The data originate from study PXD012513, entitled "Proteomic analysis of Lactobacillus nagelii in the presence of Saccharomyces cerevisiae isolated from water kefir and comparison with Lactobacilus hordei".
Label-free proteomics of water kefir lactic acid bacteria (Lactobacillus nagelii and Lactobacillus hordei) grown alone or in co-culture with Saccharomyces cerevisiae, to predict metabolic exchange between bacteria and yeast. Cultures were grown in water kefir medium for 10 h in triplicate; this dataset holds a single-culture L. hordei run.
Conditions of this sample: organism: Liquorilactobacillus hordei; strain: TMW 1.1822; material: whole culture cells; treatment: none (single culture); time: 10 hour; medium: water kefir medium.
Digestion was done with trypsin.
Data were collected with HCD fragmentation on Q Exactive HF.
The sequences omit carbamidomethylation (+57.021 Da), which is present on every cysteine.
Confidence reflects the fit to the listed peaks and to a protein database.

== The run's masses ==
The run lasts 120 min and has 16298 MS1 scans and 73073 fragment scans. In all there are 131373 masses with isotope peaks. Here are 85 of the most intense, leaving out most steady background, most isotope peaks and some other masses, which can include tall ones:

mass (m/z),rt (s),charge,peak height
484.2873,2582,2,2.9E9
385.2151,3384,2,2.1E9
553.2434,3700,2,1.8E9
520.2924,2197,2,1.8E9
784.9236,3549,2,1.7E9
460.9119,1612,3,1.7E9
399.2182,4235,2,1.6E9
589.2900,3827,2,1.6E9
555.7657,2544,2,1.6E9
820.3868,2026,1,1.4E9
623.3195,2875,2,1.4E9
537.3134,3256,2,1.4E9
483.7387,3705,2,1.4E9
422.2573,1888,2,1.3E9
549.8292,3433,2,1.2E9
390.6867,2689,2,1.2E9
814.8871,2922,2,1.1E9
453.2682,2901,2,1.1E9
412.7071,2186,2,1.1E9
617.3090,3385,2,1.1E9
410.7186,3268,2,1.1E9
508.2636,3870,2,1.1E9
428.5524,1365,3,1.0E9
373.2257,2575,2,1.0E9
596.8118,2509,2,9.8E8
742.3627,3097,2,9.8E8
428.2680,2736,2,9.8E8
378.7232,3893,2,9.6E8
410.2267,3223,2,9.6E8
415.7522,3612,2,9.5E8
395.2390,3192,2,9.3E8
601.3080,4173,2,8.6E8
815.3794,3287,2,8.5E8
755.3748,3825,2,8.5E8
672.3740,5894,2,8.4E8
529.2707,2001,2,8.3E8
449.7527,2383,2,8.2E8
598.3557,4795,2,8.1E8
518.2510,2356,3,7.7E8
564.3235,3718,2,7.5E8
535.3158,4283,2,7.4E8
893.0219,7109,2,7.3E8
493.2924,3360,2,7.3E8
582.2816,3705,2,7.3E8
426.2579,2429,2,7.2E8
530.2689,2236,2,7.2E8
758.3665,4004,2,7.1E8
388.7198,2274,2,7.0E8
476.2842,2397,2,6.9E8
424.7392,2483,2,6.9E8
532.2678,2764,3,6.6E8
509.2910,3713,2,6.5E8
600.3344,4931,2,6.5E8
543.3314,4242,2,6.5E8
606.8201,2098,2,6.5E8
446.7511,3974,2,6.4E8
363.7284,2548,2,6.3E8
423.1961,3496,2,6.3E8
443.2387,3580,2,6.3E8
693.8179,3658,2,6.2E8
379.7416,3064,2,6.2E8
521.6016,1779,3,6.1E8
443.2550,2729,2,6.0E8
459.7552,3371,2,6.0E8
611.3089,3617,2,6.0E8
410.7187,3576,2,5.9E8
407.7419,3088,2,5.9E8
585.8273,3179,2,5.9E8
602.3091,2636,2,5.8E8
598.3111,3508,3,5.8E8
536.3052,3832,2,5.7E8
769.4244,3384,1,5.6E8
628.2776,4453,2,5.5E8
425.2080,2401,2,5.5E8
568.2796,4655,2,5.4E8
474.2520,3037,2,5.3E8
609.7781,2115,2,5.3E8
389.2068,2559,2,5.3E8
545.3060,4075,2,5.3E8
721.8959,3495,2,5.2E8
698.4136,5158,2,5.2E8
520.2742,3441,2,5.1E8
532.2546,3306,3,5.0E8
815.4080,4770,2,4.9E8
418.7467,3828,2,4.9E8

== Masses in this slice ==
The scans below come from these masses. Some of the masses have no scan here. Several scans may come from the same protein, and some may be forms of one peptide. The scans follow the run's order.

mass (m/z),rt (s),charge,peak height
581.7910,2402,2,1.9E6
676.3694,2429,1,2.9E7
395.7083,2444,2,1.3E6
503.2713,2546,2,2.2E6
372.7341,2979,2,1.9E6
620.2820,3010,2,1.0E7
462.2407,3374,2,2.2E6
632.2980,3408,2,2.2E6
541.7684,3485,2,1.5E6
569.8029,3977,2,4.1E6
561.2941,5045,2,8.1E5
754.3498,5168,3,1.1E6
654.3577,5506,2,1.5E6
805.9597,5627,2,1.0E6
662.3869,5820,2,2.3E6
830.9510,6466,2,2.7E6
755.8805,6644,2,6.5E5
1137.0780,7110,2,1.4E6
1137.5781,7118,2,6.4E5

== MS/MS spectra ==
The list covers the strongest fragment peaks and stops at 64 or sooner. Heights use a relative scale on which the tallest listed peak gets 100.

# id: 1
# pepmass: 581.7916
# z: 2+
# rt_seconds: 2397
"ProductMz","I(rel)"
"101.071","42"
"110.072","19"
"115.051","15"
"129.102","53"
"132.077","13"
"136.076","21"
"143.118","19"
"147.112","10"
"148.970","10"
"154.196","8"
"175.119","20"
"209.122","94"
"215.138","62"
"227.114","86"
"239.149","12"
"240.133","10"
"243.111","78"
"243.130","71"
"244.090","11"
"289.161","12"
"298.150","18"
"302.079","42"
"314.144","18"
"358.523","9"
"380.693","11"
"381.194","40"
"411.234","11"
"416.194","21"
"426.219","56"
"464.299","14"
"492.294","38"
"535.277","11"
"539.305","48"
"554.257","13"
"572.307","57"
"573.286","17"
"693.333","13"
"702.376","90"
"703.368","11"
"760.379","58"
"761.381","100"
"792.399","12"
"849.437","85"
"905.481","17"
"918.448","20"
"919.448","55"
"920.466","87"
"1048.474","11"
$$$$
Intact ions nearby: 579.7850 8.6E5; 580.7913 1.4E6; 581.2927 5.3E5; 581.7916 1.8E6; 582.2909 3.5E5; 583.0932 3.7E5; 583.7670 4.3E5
Sequences that fit:
1) GGQAFYLHNR, probability 99%
Peak annotations: 101.071 immonium Q, 110.072 immonium H, 115.051 b2, 136.076 immonium Y, 175.119 y1, 243.111 b3, 289.161 y2, 314.144 b4, 426.219 y3, 539.305 y4, 573.286 prec-NH3^2+, 702.376 y5, 849.437 y6, 920.466 y7

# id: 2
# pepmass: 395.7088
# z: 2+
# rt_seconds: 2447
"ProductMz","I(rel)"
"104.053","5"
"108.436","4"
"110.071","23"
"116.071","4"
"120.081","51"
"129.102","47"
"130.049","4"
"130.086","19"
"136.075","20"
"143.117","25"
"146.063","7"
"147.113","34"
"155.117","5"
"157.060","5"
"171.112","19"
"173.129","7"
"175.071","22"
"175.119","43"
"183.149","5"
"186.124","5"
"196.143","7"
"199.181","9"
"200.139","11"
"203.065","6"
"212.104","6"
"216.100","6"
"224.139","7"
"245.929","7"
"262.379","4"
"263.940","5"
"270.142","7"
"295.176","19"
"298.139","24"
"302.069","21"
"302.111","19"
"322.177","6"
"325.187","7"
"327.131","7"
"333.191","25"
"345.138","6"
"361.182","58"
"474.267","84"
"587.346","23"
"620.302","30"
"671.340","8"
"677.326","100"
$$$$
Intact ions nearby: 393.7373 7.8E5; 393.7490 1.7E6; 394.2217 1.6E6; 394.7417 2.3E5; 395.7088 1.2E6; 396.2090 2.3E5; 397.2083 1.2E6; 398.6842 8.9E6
Sequences that fit:
1) LGGTEWK, probability 70%
2) other, probability 30%
Peak annotations: 129.102 y1-H2O, 130.086 y1-NH3, 143.117 a2, 147.113 y1, 171.112 b2, 200.139 a3, 333.191 y2, 345.138 internal-GGTE, 620.302 y5, 677.326 y6

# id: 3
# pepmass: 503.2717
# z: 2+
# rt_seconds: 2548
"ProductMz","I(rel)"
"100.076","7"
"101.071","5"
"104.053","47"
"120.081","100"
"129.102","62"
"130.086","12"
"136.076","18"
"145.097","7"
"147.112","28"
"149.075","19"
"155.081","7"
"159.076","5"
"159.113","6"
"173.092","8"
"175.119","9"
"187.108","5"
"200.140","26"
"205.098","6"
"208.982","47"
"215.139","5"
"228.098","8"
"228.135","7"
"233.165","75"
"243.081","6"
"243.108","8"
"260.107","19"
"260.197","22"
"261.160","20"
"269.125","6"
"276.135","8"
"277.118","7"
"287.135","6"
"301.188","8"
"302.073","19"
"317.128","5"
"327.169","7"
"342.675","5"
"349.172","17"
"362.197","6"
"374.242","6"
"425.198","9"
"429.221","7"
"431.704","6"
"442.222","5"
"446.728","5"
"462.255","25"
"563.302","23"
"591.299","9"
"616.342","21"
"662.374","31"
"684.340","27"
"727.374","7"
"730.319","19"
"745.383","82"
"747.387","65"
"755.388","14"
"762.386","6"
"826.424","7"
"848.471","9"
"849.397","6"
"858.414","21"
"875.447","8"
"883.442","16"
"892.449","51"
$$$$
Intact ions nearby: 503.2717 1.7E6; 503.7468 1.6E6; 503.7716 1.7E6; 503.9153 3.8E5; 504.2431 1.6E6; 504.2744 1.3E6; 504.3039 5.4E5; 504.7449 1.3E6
Sequences that fit:
1) IFENQNIK, probability 99%
Peak annotations: 101.071 immonium Q, 120.081 immonium F, 129.102 y1-H2O, 130.086 y1-NH3, 147.112 y1, 233.165 a2, 260.197 y2, 261.160 b2, 374.242 y3, 446.728 y7^2+, 616.342 y5, 727.374 y6-H2O, 745.383 y6, 892.449 y7
Further peaks fit a co-eluting peptide: MQGVEISDK/2 at m/z 503.75, with 260.107 b2, 317.128 b3, 349.172 y3, 462.255 y4, 591.299 y5, 747.387 y7, 875.447 y8

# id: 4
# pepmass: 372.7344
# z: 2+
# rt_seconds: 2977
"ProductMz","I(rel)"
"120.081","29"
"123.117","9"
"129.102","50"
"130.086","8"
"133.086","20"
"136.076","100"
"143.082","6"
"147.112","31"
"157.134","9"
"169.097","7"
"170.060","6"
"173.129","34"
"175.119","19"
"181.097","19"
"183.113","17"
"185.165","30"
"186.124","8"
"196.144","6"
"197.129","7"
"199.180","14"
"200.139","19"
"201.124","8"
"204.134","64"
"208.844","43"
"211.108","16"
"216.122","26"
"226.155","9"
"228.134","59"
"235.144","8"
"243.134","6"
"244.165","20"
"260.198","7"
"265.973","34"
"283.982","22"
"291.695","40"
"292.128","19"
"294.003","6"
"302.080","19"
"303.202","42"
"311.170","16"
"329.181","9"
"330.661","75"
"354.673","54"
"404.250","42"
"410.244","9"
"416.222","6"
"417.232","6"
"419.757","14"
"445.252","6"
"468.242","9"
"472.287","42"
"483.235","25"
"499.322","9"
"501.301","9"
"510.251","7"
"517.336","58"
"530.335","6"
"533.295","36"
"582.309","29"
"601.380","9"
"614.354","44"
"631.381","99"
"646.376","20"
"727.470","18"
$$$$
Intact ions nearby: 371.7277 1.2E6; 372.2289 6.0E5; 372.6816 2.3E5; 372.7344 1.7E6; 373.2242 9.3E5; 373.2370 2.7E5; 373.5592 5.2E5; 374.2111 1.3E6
Sequences that fit:
1) INLTVGK, probability 99%
Peak annotations: 129.102 y1-H2O, 130.086 y1-NH3, 147.112 y1, 186.124 y2-H2O, 200.139 a2, 204.134 y2, 211.108 b2-NH3, 228.134 b2, 303.202 y3, 311.170 internal-NLT-H2O, 329.181 internal-NLT, 404.250 y4, 499.322 y5-H2O, 517.336 y5, 614.354 y6-NH3, 631.381 y6

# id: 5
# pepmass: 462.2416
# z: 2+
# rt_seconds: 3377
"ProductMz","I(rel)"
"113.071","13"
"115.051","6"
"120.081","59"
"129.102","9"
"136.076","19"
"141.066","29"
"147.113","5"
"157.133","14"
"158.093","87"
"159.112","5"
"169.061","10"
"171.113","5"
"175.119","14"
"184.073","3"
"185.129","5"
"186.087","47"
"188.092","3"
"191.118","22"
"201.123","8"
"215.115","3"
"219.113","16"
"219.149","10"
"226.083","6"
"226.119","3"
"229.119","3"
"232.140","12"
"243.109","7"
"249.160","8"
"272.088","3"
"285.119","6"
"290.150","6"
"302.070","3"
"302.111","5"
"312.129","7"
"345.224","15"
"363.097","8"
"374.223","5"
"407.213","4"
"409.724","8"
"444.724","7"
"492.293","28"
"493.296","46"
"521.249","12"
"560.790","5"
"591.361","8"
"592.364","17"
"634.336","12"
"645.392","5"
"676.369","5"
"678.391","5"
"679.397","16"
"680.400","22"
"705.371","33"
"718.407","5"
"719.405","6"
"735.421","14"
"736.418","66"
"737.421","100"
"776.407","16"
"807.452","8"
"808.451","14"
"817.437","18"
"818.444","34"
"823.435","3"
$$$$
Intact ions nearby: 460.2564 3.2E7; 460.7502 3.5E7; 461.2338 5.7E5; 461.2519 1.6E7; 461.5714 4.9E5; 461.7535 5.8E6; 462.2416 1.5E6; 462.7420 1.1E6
Sequences that fit: unknown

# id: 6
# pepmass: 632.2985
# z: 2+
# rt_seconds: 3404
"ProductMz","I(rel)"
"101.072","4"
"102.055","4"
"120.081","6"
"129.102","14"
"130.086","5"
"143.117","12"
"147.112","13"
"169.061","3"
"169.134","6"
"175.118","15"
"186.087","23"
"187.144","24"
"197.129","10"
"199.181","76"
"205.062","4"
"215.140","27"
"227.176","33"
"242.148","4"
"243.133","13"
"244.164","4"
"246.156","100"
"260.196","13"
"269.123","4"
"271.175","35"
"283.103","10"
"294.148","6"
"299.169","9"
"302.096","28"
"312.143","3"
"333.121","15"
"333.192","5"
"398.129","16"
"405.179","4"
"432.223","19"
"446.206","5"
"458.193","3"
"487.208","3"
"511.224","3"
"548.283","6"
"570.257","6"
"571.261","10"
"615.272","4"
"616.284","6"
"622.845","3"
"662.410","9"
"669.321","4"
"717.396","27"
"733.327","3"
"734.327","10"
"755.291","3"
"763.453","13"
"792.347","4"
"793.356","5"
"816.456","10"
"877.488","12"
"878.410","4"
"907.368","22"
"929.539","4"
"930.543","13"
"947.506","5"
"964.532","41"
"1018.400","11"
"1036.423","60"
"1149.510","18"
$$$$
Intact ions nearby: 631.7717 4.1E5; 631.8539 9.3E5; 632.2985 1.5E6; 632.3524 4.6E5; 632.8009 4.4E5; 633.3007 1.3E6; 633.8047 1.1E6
Sequences that fit:
1) ILEDEDTNWK with an M+1 precursor, probability 99%
Peak annotations: 102.055 immonium E, 129.102 y1-H2O, 130.086 y1-NH3, 147.112 y1, 199.181 a2, 227.176 b2, 333.192 y2, 487.208 internal-LEDE, 548.283 y4, 792.347 y6, 793.356 y6 isotope, 907.368 y7, 1018.400 y8-H2O, 1036.423 y8, 1149.510 y9

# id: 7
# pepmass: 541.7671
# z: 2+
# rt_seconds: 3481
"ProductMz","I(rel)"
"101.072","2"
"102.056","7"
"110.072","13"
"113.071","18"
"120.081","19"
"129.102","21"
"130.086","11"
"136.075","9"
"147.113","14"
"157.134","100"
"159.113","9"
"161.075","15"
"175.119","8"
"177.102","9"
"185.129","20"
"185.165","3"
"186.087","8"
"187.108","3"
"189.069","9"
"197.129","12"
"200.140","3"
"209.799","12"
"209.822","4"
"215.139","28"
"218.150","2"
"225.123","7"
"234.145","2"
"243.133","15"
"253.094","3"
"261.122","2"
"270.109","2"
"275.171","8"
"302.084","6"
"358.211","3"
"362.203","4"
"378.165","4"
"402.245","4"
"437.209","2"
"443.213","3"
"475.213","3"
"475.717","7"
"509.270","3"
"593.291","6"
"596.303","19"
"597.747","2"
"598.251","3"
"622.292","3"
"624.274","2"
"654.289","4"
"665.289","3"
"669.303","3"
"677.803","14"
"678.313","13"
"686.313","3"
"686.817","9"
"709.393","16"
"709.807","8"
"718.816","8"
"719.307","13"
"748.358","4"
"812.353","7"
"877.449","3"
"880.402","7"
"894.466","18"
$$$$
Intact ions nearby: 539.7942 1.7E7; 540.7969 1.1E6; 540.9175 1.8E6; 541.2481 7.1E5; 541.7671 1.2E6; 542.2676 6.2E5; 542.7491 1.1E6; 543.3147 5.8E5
Sequences that fit:
1) GMGQLSFSQK, probability 99%
Peak annotations: 101.072 immonium Q, 120.081 immonium F, 129.102 y1-H2O, 130.086 y1-NH3, 147.113 y1, 161.075 a2, 189.069 b2, 275.171 y2, 362.203 y3, 509.270 y4, 596.303 y5, 709.393 y6, 894.466 y8

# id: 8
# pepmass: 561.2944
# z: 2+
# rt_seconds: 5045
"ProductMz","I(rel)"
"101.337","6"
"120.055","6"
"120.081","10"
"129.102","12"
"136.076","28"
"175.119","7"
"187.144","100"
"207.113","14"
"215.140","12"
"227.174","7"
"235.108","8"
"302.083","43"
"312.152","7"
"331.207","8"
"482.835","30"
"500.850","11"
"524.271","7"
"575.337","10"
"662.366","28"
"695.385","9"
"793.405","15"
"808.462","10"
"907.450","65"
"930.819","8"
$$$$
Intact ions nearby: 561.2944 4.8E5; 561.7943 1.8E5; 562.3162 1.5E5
Sequences that fit:
1) TLNMSMLGVR, probability 99%
Peak annotations: 175.119 y1, 187.144 a2, 215.140 b2, 312.152 b3-NH3, 331.207 y3, 575.337 y5, 662.366 y6, 793.405 y7, 907.450 y8

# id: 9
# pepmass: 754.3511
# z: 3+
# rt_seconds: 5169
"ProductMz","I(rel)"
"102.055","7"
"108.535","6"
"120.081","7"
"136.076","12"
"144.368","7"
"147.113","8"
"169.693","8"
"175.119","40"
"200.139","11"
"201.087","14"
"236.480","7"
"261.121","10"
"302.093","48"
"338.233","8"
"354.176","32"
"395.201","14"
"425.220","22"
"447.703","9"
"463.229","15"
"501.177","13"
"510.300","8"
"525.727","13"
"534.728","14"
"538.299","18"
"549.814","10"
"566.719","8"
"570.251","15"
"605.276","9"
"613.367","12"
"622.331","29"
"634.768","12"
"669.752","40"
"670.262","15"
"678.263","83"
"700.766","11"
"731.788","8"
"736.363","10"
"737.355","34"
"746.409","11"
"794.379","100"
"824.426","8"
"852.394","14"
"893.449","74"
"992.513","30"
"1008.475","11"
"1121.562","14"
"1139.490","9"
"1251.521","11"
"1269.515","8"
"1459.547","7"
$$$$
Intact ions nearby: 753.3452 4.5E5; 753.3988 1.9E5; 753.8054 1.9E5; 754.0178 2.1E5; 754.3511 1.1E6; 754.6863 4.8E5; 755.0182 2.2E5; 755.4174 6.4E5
Sequences that fit:
1) QWEHNPFEAEVVGDNIYGR with an M+1 precursor, probability 99%
Peak annotations: 102.055 immonium E, 120.081 immonium F, 136.076 immonium Y, 175.119 y1, 201.087 internal-EA, 395.201 y3, 525.727 b8-H2O^2+, 534.728 b8^2+, 570.251 b9^2+, 622.331 y5, 634.768 b10^2+, 678.263 b5-NH3, 737.355 y6, 794.379 y7, 893.449 y8, 992.513 y9, 1121.562 y10, 1139.490 b9, 1251.521 b10-NH3

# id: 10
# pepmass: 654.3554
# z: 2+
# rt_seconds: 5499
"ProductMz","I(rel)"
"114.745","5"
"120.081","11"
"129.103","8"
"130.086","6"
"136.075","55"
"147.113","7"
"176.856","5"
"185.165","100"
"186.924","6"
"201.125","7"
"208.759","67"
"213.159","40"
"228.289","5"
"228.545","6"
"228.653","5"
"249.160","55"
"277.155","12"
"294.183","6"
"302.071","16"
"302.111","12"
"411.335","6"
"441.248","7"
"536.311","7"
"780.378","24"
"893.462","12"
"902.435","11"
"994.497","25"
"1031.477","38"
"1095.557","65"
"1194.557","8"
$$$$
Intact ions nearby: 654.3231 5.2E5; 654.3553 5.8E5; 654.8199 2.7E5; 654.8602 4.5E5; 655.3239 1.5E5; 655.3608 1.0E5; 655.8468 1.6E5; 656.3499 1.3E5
Sequences that fit:
1) LVTTLEDFEIK, probability 99%
Peak annotations: 120.081 immonium F, 129.103 y1-H2O, 130.086 y1-NH3, 147.113 y1, 185.165 a2, 201.125 internal-VT, 213.159 b2, 536.311 y4, 780.378 y6, 893.462 y7, 1095.557 y9

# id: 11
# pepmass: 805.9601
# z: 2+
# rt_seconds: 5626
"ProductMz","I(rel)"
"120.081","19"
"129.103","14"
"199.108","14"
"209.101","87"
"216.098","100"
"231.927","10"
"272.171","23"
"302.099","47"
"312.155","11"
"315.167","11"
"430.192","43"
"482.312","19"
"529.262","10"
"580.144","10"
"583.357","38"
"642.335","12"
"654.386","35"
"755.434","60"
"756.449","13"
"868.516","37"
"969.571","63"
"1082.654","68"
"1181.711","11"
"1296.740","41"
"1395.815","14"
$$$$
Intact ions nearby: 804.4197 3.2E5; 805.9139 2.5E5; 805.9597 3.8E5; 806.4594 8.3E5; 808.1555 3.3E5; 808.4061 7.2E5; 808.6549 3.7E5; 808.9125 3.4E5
Sequences that fit:
1) SQVDVLTLTATPIPR, probability 99%
Peak annotations: 199.108 internal-TP, 216.098 b2, 272.171 y2, 315.167 b3, 430.192 b4, 482.312 y4, 529.262 b5, 583.357 y5, 642.335 b6, 654.386 y6, 755.434 y7, 868.516 y8, 969.571 y9, 1082.654 y10, 1181.711 y11, 1296.740 y12, 1395.815 y13

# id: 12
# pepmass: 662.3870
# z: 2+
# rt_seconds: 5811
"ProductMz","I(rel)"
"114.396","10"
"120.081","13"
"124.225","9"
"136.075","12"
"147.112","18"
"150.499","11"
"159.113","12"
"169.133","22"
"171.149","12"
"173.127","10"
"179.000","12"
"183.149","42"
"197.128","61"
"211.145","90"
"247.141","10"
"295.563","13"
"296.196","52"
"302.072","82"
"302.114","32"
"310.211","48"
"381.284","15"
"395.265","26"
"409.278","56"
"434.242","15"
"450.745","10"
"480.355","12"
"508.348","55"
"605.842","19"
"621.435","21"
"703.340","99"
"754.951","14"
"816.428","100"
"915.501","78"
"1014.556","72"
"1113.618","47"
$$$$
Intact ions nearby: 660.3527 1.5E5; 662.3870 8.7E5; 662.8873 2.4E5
Sequences that fit:
1) LPVVVLGPDTWK, probability 99%
Peak annotations: 147.112 y1, 169.133 internal-PV-CO, 183.149 a2, 197.128 internal-PV, 211.145 b2, 296.196 internal-PVV, 310.211 b3, 381.284 a4, 395.265 internal-PVVV, 409.278 b4, 434.242 y3, 480.355 a5, 508.348 b5, 605.842 y11^2+, 621.435 b6, 703.340 y6, 816.428 y7, 915.501 y8, 1014.556 y9, 1113.618 y10

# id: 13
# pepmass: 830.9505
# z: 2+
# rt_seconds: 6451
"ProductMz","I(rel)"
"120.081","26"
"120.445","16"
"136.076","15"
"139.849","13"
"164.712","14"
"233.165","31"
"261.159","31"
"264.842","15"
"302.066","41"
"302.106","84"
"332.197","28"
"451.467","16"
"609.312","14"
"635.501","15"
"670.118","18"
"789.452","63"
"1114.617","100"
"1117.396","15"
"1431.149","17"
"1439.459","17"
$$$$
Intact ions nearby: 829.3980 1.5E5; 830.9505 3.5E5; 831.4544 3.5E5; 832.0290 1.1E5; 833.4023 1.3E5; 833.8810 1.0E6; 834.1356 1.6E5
Sequences that fit:
1) IFANTPLDPVLGEFK, probability 90%
Peak annotations: 120.081 immonium F, 233.165 a2, 261.159 b2, 332.197 b3, 789.452 y7, 1114.617 y10

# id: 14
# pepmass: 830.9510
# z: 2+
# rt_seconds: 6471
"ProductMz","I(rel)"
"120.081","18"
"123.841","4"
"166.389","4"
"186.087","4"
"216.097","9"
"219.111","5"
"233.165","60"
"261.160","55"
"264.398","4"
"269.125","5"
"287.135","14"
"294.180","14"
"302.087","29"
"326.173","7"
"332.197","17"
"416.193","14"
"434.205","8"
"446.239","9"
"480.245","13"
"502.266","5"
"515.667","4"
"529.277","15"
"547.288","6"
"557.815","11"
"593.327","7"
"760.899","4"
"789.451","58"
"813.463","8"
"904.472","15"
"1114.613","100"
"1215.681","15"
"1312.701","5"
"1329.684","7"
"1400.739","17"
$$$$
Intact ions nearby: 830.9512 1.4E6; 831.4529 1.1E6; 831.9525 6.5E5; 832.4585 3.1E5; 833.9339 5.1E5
Same precursor as scan 13 and at about the same time. Shared peaks include scan 13's b2, b3, y7 and y10.
Sequences that fit:
1) IFANTPLDPVLGEFK, probability 99%
Peak annotations: 120.081 immonium F, 186.087 internal-AN, 216.097 internal-NT, 219.111 internal-FA, 233.165 a2, 261.160 b2, 269.125 internal-ANT-H2O, 287.135 internal-ANT, 294.180 y2, 326.173 internal-PLD, 332.197 b3, 434.205 internal-FANT, 446.239 b4, 480.245 y4, 529.277 b5-H2O, 547.288 b5, 557.815 y10^2+, 593.327 y5, 789.451 y7, 904.472 y8, 1114.613 y10, 1400.739 y13

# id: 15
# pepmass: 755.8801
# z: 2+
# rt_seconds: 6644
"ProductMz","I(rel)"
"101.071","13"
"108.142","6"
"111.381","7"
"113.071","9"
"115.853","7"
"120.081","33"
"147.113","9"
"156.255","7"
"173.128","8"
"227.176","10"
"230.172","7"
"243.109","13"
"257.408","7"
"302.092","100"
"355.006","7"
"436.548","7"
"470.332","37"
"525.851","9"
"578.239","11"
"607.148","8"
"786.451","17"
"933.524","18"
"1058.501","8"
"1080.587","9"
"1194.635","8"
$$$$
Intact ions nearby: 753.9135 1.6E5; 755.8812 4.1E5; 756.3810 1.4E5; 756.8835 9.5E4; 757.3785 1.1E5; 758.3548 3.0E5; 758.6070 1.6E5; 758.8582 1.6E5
Sequences that fit:
1) GMQNFFGQMPLLK, probability 99%
Peak annotations: 101.071 immonium Q, 120.081 immonium F, 147.113 y1, 470.332 y4, 578.239 b5, 786.451 y7, 933.524 y8, 1080.587 y9, 1194.635 y10

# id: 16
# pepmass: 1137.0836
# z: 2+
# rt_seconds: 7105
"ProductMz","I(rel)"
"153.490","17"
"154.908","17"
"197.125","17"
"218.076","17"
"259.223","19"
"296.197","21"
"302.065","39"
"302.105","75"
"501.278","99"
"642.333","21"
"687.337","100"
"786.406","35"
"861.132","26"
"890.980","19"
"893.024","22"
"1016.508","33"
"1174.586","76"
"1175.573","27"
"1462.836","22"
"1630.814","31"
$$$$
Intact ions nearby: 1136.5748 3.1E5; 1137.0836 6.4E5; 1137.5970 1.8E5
Sequences that fit:
1) LVESNVLDEVSAMVVGEPTAGR with an M+1 precursor, probability 90%
Peak annotations: 501.278 y5, 642.333 b6, 687.337 y7, 786.406 y8, 1016.508 y10, 1174.586 y12, 1630.814 y16

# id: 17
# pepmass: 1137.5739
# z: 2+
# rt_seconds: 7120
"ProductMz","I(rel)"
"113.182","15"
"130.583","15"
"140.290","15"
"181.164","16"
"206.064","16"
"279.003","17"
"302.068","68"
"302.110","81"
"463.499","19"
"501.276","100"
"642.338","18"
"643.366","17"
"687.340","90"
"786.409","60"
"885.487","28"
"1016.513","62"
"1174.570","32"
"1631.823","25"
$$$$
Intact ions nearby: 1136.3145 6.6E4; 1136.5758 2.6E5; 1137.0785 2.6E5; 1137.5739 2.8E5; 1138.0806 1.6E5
Sequences that fit:
1) LVESNVLDEVSAMVVGEPTAGR with an M+2 precursor, probability 70%
2) LVESN[Deamidated]VLDEVSAMVVGEPTAGR with an M+1 precursor, probability 20%
The extra dalton could be deamidation or an isotope peak.
Peak annotations for the first candidate: 501.276 y5, 642.338 b6, 687.340 y7, 786.409 y8, 885.487 y9, 1016.513 y10, 1174.570 y12

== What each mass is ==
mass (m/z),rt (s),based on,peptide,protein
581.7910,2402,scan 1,GGQAFYLHNR,mfd
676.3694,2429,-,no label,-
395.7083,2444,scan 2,LGGTEWK (uncertain),"mfd, if the peptide is right"
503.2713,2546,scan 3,IFENQNIK,Probable succinyl-diaminopimelate desuccinylase (A0A3Q8CB98)
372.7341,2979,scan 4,INLTVGK,mfd
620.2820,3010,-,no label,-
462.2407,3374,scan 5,no label,-
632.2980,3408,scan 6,ILEDEDTNWK with an M+1 precursor,mfd
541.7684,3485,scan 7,GMGQLSFSQK,mfd
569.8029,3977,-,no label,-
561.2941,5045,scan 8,TLNMSMLGVR,mfd
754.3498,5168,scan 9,QWEHNPFEAEVVGDNIYGR with an M+1 precursor,Probable succinyl-diaminopimelate desuccinylase (A0A3Q8CB98)
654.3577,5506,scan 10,LVTTLEDFEIK,mfd
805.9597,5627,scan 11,SQVDVLTLTATPIPR,mfd
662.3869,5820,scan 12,LPVVVLGPDTWK,Probable succinyl-diaminopimelate desuccinylase (A0A3Q8CB98)
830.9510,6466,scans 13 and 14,IFANTPLDPVLGEFK,Probable succinyl-diaminopimelate desuccinylase (A0A3Q8CB98)
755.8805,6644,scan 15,GMQNFFGQMPLLK,mfd
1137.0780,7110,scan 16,LVESNVLDEVSAMVVGEPTAGR with an M+1 precursor,Probable succinyl-diaminopimelate desuccinylase (A0A3Q8CB98)
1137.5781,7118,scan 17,LVESNVLDEVSAMVVGEPTAGR with an M+2 precursor (uncertain),Probable succinyl-diaminopimelate desuccinylase (A0A3Q8CB98)

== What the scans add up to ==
- Scans 1, 4, 6, 7, 8, 10, 11 and 15: 8 peptides of Transcription-repair-coupling factor (mfd, A0A3Q8CLC8, Liquorilactobacillus hordei). These scans cover residues 141-147, 322-331, 370-379, 386-398, 424-434, 771-795 and 833-842 of its 1185 residues. Scan 2 may belong here too.
- Scans 3, 9, 12, 13, 14, 16 and 17: 5 peptides of Probable succinyl-diaminopimelate desuccinylase (BSQ49_02210, A0A3Q8CB98, Liquorilactobacillus hordei). These scans cover residues 33-40, 81-99, 146-167, 212-226 and 337-348 of its 378 residues.